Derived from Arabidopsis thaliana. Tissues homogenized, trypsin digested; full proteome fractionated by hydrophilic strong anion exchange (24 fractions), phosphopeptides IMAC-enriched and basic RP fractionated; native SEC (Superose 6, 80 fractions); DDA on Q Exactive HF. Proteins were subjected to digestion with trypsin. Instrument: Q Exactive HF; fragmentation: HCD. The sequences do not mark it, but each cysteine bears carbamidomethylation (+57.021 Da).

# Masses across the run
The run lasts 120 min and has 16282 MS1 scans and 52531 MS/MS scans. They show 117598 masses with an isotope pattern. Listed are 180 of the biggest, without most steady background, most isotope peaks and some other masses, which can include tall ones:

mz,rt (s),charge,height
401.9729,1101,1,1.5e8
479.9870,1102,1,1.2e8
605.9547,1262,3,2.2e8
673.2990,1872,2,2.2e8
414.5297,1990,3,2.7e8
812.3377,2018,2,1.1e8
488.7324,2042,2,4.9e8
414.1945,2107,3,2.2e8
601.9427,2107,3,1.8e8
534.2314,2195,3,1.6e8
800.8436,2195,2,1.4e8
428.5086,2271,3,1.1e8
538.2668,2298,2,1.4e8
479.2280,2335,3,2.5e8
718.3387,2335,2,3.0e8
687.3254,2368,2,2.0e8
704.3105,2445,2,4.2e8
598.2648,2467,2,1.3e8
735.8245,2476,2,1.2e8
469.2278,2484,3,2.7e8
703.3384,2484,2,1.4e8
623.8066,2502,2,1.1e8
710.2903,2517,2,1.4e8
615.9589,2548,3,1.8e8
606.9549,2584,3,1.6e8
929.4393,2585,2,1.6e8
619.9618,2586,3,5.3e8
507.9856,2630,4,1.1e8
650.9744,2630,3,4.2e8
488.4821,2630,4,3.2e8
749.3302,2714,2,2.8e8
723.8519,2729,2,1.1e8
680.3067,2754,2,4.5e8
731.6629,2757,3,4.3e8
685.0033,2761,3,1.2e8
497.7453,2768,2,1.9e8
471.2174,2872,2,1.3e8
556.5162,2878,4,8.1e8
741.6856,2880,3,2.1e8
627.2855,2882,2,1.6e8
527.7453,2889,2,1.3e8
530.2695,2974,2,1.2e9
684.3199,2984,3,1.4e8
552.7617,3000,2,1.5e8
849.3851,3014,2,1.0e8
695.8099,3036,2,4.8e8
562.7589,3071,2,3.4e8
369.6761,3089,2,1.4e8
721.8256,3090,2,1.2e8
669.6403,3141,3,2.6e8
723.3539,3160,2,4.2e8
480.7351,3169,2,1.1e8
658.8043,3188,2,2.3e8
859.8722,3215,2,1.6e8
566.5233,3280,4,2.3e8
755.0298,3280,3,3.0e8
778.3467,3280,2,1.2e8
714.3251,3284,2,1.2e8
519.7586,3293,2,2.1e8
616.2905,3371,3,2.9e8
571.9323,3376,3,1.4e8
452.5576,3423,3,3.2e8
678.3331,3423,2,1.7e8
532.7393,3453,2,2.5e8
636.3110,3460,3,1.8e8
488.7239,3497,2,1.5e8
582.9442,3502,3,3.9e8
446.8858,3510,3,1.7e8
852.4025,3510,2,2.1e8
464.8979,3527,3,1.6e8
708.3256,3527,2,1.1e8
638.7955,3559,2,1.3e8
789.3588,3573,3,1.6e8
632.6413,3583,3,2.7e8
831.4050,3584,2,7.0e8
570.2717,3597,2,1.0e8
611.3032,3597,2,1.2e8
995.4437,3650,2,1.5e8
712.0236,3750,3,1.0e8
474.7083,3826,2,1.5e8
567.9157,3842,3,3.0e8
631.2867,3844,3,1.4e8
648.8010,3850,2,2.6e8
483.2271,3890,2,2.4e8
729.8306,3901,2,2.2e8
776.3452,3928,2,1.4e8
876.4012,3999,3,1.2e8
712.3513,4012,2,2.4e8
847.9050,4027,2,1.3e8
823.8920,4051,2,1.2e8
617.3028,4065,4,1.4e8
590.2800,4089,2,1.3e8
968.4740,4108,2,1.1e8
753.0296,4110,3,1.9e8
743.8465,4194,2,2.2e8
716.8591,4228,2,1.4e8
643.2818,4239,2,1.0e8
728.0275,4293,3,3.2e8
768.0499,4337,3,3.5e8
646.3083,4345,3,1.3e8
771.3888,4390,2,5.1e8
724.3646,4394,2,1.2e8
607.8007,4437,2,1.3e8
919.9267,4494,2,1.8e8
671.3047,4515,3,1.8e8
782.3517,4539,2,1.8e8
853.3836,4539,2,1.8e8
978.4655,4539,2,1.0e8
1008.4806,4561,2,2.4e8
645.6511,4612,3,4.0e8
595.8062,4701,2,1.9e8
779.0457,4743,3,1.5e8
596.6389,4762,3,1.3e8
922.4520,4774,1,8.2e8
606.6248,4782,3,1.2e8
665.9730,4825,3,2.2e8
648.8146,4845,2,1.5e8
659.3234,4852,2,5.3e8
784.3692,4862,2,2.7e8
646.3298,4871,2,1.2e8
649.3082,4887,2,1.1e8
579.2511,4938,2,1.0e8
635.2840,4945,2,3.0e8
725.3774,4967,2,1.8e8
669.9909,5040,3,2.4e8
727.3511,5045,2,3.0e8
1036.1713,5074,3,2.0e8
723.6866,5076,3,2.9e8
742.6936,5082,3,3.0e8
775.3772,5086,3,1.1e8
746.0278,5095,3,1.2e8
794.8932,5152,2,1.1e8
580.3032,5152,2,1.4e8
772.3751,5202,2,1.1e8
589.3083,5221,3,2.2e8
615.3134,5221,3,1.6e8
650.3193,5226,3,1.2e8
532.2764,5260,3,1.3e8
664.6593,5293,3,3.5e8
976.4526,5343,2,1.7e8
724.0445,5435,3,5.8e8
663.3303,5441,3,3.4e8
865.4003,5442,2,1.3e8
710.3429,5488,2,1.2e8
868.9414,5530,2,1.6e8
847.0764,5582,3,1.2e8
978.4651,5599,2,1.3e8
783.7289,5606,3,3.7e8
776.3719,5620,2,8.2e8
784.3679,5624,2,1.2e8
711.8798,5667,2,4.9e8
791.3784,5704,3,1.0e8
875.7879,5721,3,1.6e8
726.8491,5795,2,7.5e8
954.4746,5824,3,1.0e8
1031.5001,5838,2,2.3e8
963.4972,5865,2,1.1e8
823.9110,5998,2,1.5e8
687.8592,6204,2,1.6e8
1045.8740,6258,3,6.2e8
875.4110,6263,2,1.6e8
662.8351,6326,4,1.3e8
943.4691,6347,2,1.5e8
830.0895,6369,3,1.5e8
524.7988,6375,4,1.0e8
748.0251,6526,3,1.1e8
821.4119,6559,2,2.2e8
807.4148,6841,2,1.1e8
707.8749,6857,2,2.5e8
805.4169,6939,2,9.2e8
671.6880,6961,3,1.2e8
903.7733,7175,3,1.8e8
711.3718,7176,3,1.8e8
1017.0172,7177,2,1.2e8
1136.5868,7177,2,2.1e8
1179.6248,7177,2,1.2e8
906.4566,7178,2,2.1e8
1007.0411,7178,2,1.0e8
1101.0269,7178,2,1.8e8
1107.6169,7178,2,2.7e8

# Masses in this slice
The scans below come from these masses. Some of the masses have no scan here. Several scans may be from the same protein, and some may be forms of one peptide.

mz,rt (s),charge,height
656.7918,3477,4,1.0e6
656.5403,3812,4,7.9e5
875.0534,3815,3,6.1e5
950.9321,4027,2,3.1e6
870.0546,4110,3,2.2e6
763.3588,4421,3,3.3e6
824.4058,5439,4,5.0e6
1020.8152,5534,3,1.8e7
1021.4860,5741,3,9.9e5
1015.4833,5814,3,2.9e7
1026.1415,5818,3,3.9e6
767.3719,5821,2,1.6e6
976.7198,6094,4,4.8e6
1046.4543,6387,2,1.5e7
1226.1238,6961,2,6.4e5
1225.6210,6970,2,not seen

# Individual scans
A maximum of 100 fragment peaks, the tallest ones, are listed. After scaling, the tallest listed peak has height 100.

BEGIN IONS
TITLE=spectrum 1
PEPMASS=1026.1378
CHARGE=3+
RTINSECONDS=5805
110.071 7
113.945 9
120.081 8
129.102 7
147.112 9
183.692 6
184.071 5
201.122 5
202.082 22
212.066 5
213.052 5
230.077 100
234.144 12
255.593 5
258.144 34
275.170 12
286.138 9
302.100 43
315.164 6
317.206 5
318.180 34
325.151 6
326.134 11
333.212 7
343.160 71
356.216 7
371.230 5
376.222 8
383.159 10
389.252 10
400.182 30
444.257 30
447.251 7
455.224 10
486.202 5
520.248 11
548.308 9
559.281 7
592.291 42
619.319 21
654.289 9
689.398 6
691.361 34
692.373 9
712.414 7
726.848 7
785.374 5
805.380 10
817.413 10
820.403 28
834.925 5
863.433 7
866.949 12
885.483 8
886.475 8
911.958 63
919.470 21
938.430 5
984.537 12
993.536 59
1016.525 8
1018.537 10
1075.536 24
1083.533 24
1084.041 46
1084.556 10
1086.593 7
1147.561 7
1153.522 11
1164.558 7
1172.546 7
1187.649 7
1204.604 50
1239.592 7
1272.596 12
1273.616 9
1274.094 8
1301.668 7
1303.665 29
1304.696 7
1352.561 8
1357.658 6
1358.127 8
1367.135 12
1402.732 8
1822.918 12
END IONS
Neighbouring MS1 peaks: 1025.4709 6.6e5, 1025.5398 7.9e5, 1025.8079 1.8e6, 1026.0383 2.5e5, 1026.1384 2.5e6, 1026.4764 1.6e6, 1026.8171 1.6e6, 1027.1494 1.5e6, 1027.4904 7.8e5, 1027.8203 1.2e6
Matches: {"NDLGM[Oxidation]SNYPM[Oxidation]VPGHEVVGEVVEVGSDVSK": "90%"}
Source protein: Cinnamyl alcohol dehydrogenase 5 (CAD5, O49482)
Ion assignments:
* 110.071 = imm. H
* 129.102 = y(1)-H2O
* 147.112 = y(1)
* 202.082 = a(2)
* 212.066 = b(2)-H2O
* 213.052 = b(2)-NH3
* 230.077 = b(2)
* 234.144 = y(2)
* 286.138 = internal-DLG
* 315.164 = a(3)
* 325.151 = b(3)-H2O
* 326.134 = b(3)-NH3
* 333.212 = y(3)
* 343.160 = b(3)
* 383.159 = b(4)-NH3
* 400.182 = b(4)
* 520.248 = internal-PGHEV
* 592.291 = y(6)
* 619.319 = internal-PGHEVV
* 691.361 = y(7)
* 820.403 = y(8)
* 834.925 = y(16)++
* 863.433 = y(17)++
* 911.958 = y(18)++
* 919.470 = y(9)
* 1018.537 = y(10)
* 1083.533 = y(21)++
* 1084.041 = y(21)++ isotope
* 1204.604 = y(12)
* 1303.665 = y(13)
* 1402.732 = y(14)
* 1822.918 = y(18)

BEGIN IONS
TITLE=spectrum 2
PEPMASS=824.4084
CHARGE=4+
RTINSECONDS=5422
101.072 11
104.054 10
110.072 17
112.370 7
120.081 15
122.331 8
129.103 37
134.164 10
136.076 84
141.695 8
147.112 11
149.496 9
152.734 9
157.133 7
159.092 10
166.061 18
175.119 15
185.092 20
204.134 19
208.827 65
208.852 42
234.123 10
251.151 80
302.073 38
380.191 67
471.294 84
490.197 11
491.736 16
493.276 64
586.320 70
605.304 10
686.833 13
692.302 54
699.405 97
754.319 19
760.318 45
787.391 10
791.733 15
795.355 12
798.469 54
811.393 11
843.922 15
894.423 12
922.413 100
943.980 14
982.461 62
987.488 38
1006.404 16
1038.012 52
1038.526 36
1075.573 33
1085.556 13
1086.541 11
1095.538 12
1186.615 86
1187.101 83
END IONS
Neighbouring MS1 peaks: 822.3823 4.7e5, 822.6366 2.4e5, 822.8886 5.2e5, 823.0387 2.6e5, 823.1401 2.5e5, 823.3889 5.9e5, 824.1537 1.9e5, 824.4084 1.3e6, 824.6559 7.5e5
Matches: {"RYEDQMVPSITSSLIRPEEDEESSLNLR picked at isotope +1": "90%"}
Source protein: Cryptochrome-1 (CRY1, Q43125)
Ion assignments:
* 101.072 = imm. Q
* 104.054 = imm. M
* 136.076 = imm. Y
* 175.119 = y(1)
* 692.302 = b(5)
* 787.391 = y(13)++
* 843.922 = y(14)++
* 894.423 = a(7)
* 922.413 = b(7)
* 943.980 = y(16)++
* 987.488 = y(17)++
* 1038.012 = y(18)++
* 1085.556 = y(19)-H2O++
* 1186.615 = y(21)++

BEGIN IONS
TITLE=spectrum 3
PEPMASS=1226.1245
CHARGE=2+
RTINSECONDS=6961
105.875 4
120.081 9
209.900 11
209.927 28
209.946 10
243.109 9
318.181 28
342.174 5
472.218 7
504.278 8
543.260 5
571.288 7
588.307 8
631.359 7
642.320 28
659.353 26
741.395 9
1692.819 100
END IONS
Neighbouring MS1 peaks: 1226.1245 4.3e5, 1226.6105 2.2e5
Matches: {"AVFVNGAVPSNYAEEVLWETVR picked at isotope +1": "60%"}
Source protein: F16P17.2 protein (At1g62870, Q9LQ19), if the peptide is right
Ion assignments:
* 120.081 = imm. F
* 243.109 = internal-NGA
* 318.181 = b(3)
* 504.278 = y(4)
* 571.288 = b(6)-NH3
* 588.307 = b(6)
* 631.359 = a(7)
* 642.320 = b(7)-NH3
* 659.353 = b(7)
* 741.395 = b(8)-NH3
* 1692.819 = y(14)

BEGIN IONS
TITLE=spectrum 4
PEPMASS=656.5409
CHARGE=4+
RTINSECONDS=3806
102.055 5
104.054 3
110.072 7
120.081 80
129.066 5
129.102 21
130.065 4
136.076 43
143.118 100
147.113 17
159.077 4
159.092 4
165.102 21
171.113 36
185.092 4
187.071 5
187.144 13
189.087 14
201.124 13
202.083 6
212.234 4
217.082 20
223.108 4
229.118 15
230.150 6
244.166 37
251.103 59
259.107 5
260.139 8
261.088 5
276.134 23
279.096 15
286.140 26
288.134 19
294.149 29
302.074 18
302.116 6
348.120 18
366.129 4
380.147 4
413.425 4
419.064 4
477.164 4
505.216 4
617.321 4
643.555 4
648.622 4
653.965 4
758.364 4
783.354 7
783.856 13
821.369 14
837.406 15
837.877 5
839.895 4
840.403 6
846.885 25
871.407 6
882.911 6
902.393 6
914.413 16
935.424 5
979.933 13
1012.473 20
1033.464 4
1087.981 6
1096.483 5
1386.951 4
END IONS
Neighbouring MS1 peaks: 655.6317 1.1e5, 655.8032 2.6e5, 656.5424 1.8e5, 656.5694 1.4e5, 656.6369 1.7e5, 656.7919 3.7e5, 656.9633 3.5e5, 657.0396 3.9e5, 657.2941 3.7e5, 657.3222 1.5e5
Matches: {"GLDYSEMSVAYRPSHADATYDM[Oxidation]K": "90%"}
Source protein: Chorismate synthase, chloroplastic (EMB1144, P57720)
Ion assignments:
* 102.055 = imm. E
* 104.054 = imm. M
* 110.072 = imm. H
* 129.102 = y(1)-H2O
* 136.076 = imm. Y
* 143.118 = a(2)
* 147.113 = y(1)
* 171.113 = b(2)
* 230.150 = y(2)-CH4SO
* 286.140 = b(3)
* 294.149 = y(2)
* 348.120 = internal-SEM
* 366.129 = internal-DYS
* 380.147 = internal-YSE
* 821.369 = y(14)++
* 882.911 = b(16)++
* 914.413 = y(16)++
* 979.933 = y(17)++
* 1087.981 = y(19)++

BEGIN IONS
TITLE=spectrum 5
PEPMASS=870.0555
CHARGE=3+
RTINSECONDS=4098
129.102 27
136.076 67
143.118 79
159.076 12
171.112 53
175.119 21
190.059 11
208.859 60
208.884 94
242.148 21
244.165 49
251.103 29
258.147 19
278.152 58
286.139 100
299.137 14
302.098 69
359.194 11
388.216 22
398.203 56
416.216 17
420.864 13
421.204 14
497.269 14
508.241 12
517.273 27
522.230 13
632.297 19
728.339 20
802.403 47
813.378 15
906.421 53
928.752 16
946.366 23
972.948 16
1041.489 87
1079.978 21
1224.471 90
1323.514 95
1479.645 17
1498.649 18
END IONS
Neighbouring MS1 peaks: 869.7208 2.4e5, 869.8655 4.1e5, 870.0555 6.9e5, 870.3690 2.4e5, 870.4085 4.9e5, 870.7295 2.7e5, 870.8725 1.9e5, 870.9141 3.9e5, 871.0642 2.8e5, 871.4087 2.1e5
Matches: {"GLDYSEMSVAYRPSHADATYDMK picked at isotope +1": "90%"}
Source protein: Chorismate synthase, chloroplastic (EMB1144, P57720)
Ion assignments:
* 129.102 = y(1)-H2O
* 136.076 = imm. Y
* 143.118 = a(2)
* 171.112 = b(2)
* 258.147 = a(3)
* 278.152 = y(2)
* 286.139 = b(3)
* 421.204 = internal-SVAY
* 813.378 = y(14)++
* 906.421 = y(16)++
* 1079.978 = y(19)++

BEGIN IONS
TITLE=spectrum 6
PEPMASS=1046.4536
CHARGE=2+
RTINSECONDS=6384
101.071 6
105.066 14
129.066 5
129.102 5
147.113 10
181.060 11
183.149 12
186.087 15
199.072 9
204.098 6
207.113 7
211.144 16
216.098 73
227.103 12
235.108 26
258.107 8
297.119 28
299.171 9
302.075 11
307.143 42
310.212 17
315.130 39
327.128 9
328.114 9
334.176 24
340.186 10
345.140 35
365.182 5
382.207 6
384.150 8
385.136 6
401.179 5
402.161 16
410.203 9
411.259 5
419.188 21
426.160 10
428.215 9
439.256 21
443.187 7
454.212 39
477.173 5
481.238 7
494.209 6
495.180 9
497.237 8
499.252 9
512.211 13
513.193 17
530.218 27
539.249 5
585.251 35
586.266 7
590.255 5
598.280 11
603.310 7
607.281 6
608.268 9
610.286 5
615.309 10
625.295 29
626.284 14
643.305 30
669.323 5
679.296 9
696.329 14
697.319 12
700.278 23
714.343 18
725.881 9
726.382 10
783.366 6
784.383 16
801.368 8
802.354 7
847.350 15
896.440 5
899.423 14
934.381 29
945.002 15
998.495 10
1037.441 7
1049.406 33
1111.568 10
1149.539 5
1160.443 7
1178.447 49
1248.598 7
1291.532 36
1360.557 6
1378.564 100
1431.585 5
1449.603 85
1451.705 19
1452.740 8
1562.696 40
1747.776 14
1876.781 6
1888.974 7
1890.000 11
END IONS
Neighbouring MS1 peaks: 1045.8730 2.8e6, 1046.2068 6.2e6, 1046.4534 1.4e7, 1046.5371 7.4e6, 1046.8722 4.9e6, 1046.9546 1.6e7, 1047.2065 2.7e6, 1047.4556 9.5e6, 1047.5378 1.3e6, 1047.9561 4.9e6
Matches: {"SQEGQLASLEDSFDMFCK": "99%"}
Source protein: Cytosolic sulfotransferase 16 (SOT16, Q9C9D0)
Ion assignments:
* 101.071 = imm. Q
* 129.102 = y(1)-H2O
* 147.113 = y(1)
* 186.087 = internal-GQ
* 199.072 = b(2)-NH3
* 216.098 = b(2)
* 258.107 = internal-QE
* 297.119 = internal-QEG-H2O
* 299.171 = internal-GQL
* 307.143 = y(2)
* 315.130 = internal-QEG
* 327.128 = b(3)-H2O
* 328.114 = b(3)-NH3
* 345.140 = b(3)
* 384.150 = b(4)-H2O
* 385.136 = b(4)-NH3
* 402.161 = b(4)
* 428.215 = internal-EGQL
* 443.187 = internal-QEGQ
* 454.212 = y(3)
* 512.211 = b(5)-H2O
* 513.193 = b(5)-NH3
* 530.218 = b(5)
* 585.251 = y(4)
* 615.309 = a(6)
* 625.295 = b(6)-H2O
* 626.284 = b(6)-NH3
* 643.305 = b(6)
* 696.329 = b(7)-H2O
* 697.319 = b(7)-NH3
* 700.278 = y(5)
* 714.343 = b(7)
* 783.366 = b(8)-H2O
* 801.368 = b(8)
* 847.350 = y(6)
* 896.440 = b(9)-H2O
* 934.381 = y(7)
* 1037.441 = precursor-H2O++
* 1049.406 = y(8)
* 1160.443 = y(9)-H2O
* 1178.447 = y(9)
* 1291.532 = y(10)
* 1360.557 = y(11)-H2O
* 1378.564 = y(11)
* 1431.585 = y(12)-H2O
* 1449.603 = y(12)
* 1562.696 = y(13)
* 1747.776 = y(15)
Likely also present: YAVICQENGLVPIVEPEILVDGSHDIQK (3+, m/z 1045.87): b(2) 235.108, b(3) 334.176, y(8) 899.423, y(9) 998.495, y(10) 1111.568

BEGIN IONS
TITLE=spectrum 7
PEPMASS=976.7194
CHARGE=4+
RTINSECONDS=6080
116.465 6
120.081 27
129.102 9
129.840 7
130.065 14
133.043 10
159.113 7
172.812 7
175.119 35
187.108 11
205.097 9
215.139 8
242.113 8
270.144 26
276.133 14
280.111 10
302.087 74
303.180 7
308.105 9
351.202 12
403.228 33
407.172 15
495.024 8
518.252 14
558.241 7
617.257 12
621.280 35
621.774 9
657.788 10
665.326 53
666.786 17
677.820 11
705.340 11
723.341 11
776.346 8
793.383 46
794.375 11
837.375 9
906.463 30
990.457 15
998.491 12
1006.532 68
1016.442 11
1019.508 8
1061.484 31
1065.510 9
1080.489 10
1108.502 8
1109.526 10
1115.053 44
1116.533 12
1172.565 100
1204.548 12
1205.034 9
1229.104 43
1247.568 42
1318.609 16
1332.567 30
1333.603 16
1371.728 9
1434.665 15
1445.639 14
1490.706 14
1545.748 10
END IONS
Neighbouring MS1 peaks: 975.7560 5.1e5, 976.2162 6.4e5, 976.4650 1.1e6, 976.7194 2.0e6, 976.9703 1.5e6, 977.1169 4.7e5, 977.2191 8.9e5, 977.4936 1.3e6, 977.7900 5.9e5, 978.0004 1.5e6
Matches: {"VSTFGESHGGGVGCIIDGCPPRIPLTESDLQFDLDR picked at isotope +2": "90%"}
Source protein: Chorismate synthase, chloroplastic (EMB1144, P57720)
Ion assignments:
* 120.081 = imm. F
* 133.043 = imm. C(cam)
* 159.113 = a(2)
* 175.119 = y(1)
* 187.108 = b(2)
* 205.097 = internal-FG
* 215.139 = internal-LT
* 270.144 = b(3)-H2O
* 276.133 = internal-QF
* 403.228 = y(3)
* 518.252 = y(4)
* 621.280 = b(6)
* 657.788 = b(14)-H2O++
* 665.326 = y(5)
* 666.786 = b(14)++
* 723.341 = b(15)++
* 776.346 = y(6)-NH3
* 793.383 = y(6)
* 837.375 = b(17)++
* 906.463 = y(7)
* 1006.532 = y(17)++
* 1016.442 = b(11)
* 1065.510 = y(29)+++
* 1115.053 = y(19)++
* 1172.565 = y(20)++
* 1229.104 = y(21)++
* 1332.567 = b(14)
* 1434.665 = y(12)-NH3
* 1445.639 = b(15)

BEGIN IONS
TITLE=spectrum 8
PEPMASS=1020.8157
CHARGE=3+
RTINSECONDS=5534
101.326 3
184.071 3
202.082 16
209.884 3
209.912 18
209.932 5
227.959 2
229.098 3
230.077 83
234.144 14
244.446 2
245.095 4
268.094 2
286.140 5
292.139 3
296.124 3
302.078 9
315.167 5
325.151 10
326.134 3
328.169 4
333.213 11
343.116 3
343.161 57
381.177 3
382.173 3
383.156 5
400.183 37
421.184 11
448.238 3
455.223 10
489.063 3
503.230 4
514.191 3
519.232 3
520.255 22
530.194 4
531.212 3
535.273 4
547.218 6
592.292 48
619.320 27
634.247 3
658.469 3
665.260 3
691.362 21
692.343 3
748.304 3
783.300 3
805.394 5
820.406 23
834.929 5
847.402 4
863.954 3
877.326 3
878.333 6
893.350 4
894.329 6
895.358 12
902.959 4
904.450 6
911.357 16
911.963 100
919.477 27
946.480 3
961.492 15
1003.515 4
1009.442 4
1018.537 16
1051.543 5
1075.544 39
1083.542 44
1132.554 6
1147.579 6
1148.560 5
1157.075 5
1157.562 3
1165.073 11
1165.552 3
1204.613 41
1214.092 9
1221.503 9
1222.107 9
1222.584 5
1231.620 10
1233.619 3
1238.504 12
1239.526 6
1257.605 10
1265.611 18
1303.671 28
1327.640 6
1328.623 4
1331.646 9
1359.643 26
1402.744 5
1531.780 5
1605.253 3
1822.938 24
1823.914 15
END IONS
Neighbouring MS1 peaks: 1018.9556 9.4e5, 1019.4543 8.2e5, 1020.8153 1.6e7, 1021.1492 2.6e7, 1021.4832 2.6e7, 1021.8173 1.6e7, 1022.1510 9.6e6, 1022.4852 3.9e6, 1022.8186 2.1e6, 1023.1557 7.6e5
Compared with scan 1, the neutral mass is about 15.97 Da lighter. Shared peaks include that scan's y(9), y(10), y(12), y(13), y(14), y(16)++, y(18) and y(18)++. Shifted by that mass, divided by the ion's charge: scan 1's y(21)++ to 1075.544.
Matches: {"NDLGM[Oxidation]SNYPMVPGHEVVGEVVEVGSDVSK": "99%"}
Source protein: Cinnamyl alcohol dehydrogenase 5 (CAD5, O49482)
Ion assignments:
* 202.082 = a(2)
* 229.098 = internal-PM
* 230.077 = b(2)
* 234.144 = y(2)
* 286.140 = internal-DLG
* 292.139 = internal-PGH
* 315.167 = a(3)
* 325.151 = b(3)-H2O
* 326.134 = b(3)-NH3
* 328.169 = internal-PMV
* 333.213 = y(3)
* 343.161 = b(3)
* 382.173 = b(4)-H2O
* 383.156 = b(4)-NH3
* 400.183 = b(4)
* 421.184 = internal-PGHE
* 448.238 = y(4)
* 520.255 = internal-PGHEV
* 530.194 = b(5)-NH3
* 535.273 = y(5)
* 547.218 = b(5)
* 592.292 = y(6)
* 619.320 = internal-PGHEVV
* 634.247 = b(6)
* 691.362 = y(7)
* 748.304 = b(7)
* 820.406 = y(8)
* 834.929 = y(16)++
* 893.350 = b(8)-H2O
* 894.329 = b(8)-NH3
* 902.959 = y(18)-H2O++
* 911.357 = b(8)
* 911.963 = y(18)++
* 919.477 = y(9)
* 961.492 = y(19)++
* 1018.537 = y(10)
* 1075.544 = y(21)++
* 1147.579 = y(11)
* 1148.560 = y(22)-NH3++
* 1157.075 = y(22)++
* 1204.613 = y(12)
* 1214.092 = y(23)++
* 1221.503 = b(11)-NH3
* 1238.504 = b(11)
* 1257.605 = y(24)++
* 1303.671 = y(13)
* 1327.640 = y(26)-CH4SO++
* 1359.643 = y(26)++
* 1402.744 = y(14)
* 1531.780 = y(15)
* 1822.938 = y(18)

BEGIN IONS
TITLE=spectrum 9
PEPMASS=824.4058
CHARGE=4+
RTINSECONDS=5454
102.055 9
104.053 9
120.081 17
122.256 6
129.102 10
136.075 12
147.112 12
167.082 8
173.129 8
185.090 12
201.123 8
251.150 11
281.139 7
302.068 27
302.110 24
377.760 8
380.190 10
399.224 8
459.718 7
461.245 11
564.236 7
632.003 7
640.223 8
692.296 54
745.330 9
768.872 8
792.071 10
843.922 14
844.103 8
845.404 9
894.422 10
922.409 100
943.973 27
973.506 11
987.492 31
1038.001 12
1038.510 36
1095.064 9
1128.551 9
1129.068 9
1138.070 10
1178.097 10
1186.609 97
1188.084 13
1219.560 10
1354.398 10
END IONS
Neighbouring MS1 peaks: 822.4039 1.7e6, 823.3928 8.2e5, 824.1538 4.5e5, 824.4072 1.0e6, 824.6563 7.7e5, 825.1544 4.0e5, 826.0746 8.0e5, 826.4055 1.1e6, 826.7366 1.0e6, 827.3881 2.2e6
Matches: {"RYEDQMVPSITSSLIRPEEDEESSLNLR picked at isotope +1": "90%"}
Source protein: Cryptochrome-1 (CRY1, Q43125)
Ion assignments:
* 102.055 = imm. E
* 104.053 = imm. M
* 136.075 = imm. Y
* 167.082 = internal-PS-H2O
* 173.129 = internal-SI-CO
* 185.090 = internal-PS
* 201.123 = internal-SI
* 399.224 = internal-PSIT
* 564.236 = b(4)
* 692.296 = b(5)
* 843.922 = y(14)++
* 922.409 = b(7)
* 943.973 = y(16)++
* 987.492 = b(17)++
* 1038.001 = y(18)++
* 1038.510 = y(18)++ isotope
* 1129.068 = y(20)-H2O++
* 1138.070 = y(20)++
* 1178.097 = y(21)-NH3++
* 1186.609 = y(21)++
* 1219.560 = b(10)

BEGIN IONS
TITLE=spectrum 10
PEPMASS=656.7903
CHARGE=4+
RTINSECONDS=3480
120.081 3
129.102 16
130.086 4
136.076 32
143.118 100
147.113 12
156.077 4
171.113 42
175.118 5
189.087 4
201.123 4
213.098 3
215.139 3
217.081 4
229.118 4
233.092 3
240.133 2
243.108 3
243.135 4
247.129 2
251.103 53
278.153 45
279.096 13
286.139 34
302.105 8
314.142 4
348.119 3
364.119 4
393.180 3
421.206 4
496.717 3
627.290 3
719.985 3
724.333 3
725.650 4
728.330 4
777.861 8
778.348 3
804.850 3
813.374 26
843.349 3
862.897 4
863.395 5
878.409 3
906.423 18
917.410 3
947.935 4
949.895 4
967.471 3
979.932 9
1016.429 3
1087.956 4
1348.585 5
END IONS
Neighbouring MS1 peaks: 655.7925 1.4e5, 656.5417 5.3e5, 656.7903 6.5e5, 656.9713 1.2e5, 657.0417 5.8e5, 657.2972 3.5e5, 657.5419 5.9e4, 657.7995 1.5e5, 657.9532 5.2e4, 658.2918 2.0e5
Matches: {"GLDYSEM[Oxidation]SVAYRPSHADATYDMK picked at isotope +1": "99%"}
Source protein: Chorismate synthase, chloroplastic (EMB1144, P57720)
Ion assignments:
* 129.102 = y(1)-H2O
* 130.086 = y(1)-NH3
* 136.076 = imm. Y
* 143.118 = a(2)
* 147.113 = y(1)
* 171.113 = b(2)
* 189.087 = internal-SE-CO
* 201.123 = internal-LD-CO
* 217.081 = internal-SE
* 229.118 = internal-LD
* 233.092 = internal-YS-H2O
* 251.103 = internal-YS
* 278.153 = y(2)
* 279.096 = internal-DY
* 286.139 = b(3)
* 364.119 = internal-SEM[Oxidation]
* 393.180 = y(3)
* 421.206 = internal-SVAY
* 725.650 = y(19)+++
* 728.330 = y(6)
* 777.861 = y(13)++
* 778.348 = b(14)-NH3++
* 804.850 = y(14)-NH3++
* 813.374 = y(14)++
* 843.349 = y(7)
* 862.897 = y(15)++
* 863.395 = y(15)++ isotope
* 906.423 = y(16)++
* 947.935 = y(17)-CH4SO++
* 979.932 = y(17)++
* 1087.956 = y(19)++

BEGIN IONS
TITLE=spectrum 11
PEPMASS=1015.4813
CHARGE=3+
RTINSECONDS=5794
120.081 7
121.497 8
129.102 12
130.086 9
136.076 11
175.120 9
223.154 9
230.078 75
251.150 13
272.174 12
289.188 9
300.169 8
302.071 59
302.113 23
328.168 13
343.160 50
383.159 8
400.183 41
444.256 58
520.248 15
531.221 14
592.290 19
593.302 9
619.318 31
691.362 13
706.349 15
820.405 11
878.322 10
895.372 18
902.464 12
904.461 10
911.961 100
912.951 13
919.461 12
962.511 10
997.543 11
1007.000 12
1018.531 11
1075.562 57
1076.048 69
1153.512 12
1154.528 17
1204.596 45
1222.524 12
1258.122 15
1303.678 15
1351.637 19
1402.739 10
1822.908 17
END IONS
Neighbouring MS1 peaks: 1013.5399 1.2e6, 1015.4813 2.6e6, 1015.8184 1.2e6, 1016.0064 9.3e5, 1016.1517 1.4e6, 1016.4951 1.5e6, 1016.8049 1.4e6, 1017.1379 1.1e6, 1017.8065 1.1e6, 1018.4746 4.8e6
Against scan 8, this peptide measures about 16.00 Da lighter. The peaks in common include scan 8's y(9), y(10), y(12), y(13), y(14), y(18), y(18)++ and y(21)++. Shifted by that mass, divided by the ion's charge: scan 8's b(5) to 531.221, b(8) to 895.372, b(11) to 1222.524, y(26)++ to 1351.637.
Matches: {"NDLGMSNYPMVPGHEVVGEVVEVGSDVSK": "98%"}
Source protein: Cinnamyl alcohol dehydrogenase 5 (CAD5, O49482)
Ion assignments:
* 129.102 = y(1)-H2O
* 130.086 = y(1)-NH3
* 136.076 = imm. Y
* 230.078 = b(2)
* 328.168 = internal-PMV
* 343.160 = b(3)
* 383.159 = b(4)-NH3
* 400.183 = b(4)
* 520.248 = internal-PGHEV
* 531.221 = b(5)
* 592.290 = y(6)
* 619.318 = internal-PGHEVV
* 691.362 = y(7)
* 820.405 = y(8)
* 878.322 = b(8)-NH3
* 895.372 = b(8)
* 902.464 = y(9)-NH3
* 911.961 = y(18)++
* 919.461 = y(9)
* 1018.531 = y(10)
* 1075.562 = y(21)++
* 1204.596 = y(12)
* 1222.524 = b(11)
* 1303.678 = y(13)
* 1351.637 = y(26)++
* 1402.739 = y(14)
* 1822.908 = y(18)

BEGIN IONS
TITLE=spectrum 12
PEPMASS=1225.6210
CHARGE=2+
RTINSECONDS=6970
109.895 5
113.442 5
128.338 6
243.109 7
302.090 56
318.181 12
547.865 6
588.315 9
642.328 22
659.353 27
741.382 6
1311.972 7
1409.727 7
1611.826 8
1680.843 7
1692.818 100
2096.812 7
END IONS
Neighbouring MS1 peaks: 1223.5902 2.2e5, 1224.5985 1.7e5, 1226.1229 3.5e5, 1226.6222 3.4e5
Matches: {"AVFVNGAVPSNYAEEVLWETVR": "60%"}
Source protein: F16P17.2 protein (At1g62870, Q9LQ19), if the peptide is right
Ion assignments:
* 243.109 = internal-NGA
* 318.181 = b(3)
* 588.315 = b(6)
* 642.328 = b(7)-NH3
* 659.353 = b(7)
* 741.382 = b(8)-NH3
* 1692.818 = y(14)

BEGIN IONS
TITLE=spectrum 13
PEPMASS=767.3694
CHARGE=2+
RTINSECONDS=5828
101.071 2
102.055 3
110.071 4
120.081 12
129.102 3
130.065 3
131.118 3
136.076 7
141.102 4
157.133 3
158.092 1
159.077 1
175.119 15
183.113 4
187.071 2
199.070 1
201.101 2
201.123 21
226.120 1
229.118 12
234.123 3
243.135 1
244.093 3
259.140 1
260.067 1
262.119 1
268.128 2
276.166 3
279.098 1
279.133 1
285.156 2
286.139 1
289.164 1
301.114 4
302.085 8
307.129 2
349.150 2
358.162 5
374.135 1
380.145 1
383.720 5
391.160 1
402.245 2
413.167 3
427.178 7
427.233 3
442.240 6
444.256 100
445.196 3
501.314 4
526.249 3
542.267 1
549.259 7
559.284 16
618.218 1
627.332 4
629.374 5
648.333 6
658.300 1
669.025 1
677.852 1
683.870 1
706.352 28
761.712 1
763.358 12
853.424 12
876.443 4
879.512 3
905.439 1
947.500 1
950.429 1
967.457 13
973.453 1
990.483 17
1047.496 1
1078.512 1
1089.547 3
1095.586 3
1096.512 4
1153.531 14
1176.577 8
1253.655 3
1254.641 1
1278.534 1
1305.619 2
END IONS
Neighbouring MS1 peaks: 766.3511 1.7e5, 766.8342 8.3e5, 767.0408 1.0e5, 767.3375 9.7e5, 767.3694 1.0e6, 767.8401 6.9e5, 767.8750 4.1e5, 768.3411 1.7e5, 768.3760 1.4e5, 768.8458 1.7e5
Matches: {"DLESVNIDVGWMR": "99%"}
Source protein: Phospholipase-like protein (PEARLI 4) family protein (AXX17_At2g11980, A0A178VYY8)
Ion assignments:
* 102.055 = imm. E
* 158.092 = y(1)-NH3
* 175.119 = y(1)
* 201.123 = a(2)
* 229.118 = b(2)
* 358.162 = b(3)
* 427.178 = b(4)-H2O
* 445.196 = b(4)
* 526.249 = b(5)-H2O
* 549.259 = y(4)
* 648.333 = y(5)
* 658.300 = b(6)
* 763.358 = y(6)
* 876.443 = y(7)
* 967.457 = b(9)-H2O
* 973.453 = y(8)-NH3
* 990.483 = y(8)
* 1089.547 = y(9)
* 1176.577 = y(10)
* 1305.619 = y(11)

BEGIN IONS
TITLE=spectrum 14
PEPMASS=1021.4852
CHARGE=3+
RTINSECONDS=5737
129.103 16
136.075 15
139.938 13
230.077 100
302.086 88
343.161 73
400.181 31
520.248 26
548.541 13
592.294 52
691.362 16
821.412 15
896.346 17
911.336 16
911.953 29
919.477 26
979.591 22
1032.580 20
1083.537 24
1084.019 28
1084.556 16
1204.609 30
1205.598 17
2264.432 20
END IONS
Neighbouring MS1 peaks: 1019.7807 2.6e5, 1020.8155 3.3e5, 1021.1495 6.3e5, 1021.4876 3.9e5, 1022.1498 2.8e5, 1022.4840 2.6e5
Matches: {"NDLGMSNYPM[Oxidation]VPGHEVVGEVVEVGSDVSK picked at isotope +2": "75%", "NDLGMSN[Deamidated]YPM[Oxidation]VPGHEVVGEVVEVGSDVSK picked at isotope +1": "10%"}
Source protein: Cinnamyl alcohol dehydrogenase 5 (CAD5, O49482)
Ion assignments for the leading candidate:
* 129.103 = y(1)-H2O
* 136.075 = imm. Y
* 230.077 = b(2)
* 343.161 = b(3)
* 400.181 = b(4)
* 520.248 = internal-PGHEV
* 592.294 = y(6)
* 691.362 = y(7)
* 911.953 = y(18)++
* 919.477 = y(9)
* 1083.537 = y(21)++
* 1204.609 = y(12)

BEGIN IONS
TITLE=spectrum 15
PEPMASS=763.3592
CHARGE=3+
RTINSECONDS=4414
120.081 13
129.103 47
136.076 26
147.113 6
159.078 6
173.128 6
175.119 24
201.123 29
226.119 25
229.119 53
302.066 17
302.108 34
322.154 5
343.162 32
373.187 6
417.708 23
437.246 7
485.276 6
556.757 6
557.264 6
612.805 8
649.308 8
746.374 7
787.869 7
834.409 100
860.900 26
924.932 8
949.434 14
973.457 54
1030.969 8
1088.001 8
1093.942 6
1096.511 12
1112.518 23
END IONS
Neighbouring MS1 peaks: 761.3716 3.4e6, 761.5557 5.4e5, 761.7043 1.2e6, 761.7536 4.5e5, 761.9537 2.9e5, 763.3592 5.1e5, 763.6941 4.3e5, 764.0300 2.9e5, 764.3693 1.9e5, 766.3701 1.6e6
Matches: {"IDNPQFEGYKFDPNGEYVR": "99%"}
Source protein: Cryptochrome-1 (CRY1, Q43125)
Ion assignments:
* 120.081 = imm. F
* 136.076 = imm. Y
* 175.119 = y(1)
* 201.123 = a(2)
* 226.119 = internal-PQ
* 229.119 = b(2)
* 343.162 = b(3)
* 373.187 = internal-PQF
* 417.708 = y(7)++
* 437.246 = y(3)
* 612.805 = y(10)++
* 649.308 = y(16)+++
* 834.409 = y(7)
* 860.900 = y(14)++
* 924.932 = y(15)++
* 949.434 = y(8)
* 973.457 = y(16)++
* 1088.001 = y(18)++
* 1096.511 = y(9)

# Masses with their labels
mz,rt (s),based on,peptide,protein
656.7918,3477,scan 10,GLDYSEM[Oxidation]SVAYRPSHADATYDMK picked at isotope +1,EMB1144
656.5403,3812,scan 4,GLDYSEMSVAYRPSHADATYDM[Oxidation]K,EMB1144
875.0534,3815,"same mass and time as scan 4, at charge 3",GLDYSEMSVAYRPSHADATYDM[Oxidation]K,EMB1144
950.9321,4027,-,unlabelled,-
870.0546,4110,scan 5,GLDYSEMSVAYRPSHADATYDMK picked at isotope +1,EMB1144
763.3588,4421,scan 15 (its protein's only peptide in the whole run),IDNPQFEGYKFDPNGEYVR,CRY1 (rests on one peptide)
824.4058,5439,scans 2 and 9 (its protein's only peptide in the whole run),RYEDQMVPSITSSLIRPEEDEESSLNLR picked at isotope +1,CRY1 (rests on one peptide)
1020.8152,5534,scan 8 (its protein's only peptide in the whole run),NDLGM[Oxidation]SNYPMVPGHEVVGEVVEVGSDVSK,CAD5 (rests on one peptide)
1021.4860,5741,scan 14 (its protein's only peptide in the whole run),NDLGMSNYPM[Oxidation]VPGHEVVGEVVEVGSDVSK picked at isotope +2 (uncertain),CAD5 (rests on one peptide)
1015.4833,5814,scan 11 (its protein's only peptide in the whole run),NDLGMSNYPMVPGHEVVGEVVEVGSDVSK,CAD5 (rests on one peptide)
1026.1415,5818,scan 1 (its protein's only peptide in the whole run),NDLGM[Oxidation]SNYPM[Oxidation]VPGHEVVGEVVEVGSDVSK,CAD5 (rests on one peptide)
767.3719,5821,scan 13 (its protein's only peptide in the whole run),DLESVNIDVGWMR,Phospholipase-like protein (PEARLI 4) family protein (A0A178VYY8) (rests on one peptide)
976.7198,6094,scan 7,VSTFGESHGGGVGCIIDGCPPRIPLTESDLQFDLDR picked at isotope +2,EMB1144
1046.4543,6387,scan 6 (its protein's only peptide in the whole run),SQEGQLASLEDSFDMFCK,SOT16 (rests on one peptide)
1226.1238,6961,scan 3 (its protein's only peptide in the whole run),AVFVNGAVPSNYAEEVLWETVR picked at isotope +1 (uncertain),"F16P17.2 protein (Q9LQ19), if the peptide is right (rests on one peptide)"
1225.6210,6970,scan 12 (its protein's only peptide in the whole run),AVFVNGAVPSNYAEEVLWETVR (uncertain),"F16P17.2 protein (Q9LQ19), if the peptide is right (rests on one peptide)"

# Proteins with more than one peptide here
- Scans 2, 9 and 15: 2 peptides of Cryptochrome-1 (CRY1, Q43125). These scans cover residues 416-434 and 542-569 of its 681 residues.
- Scans 4, 5, 7 and 10: 2 peptides of Chorismate synthase, chloroplastic (EMB1144, P57720). These scans cover residues 61-96 and 141-163 of its 436 residues.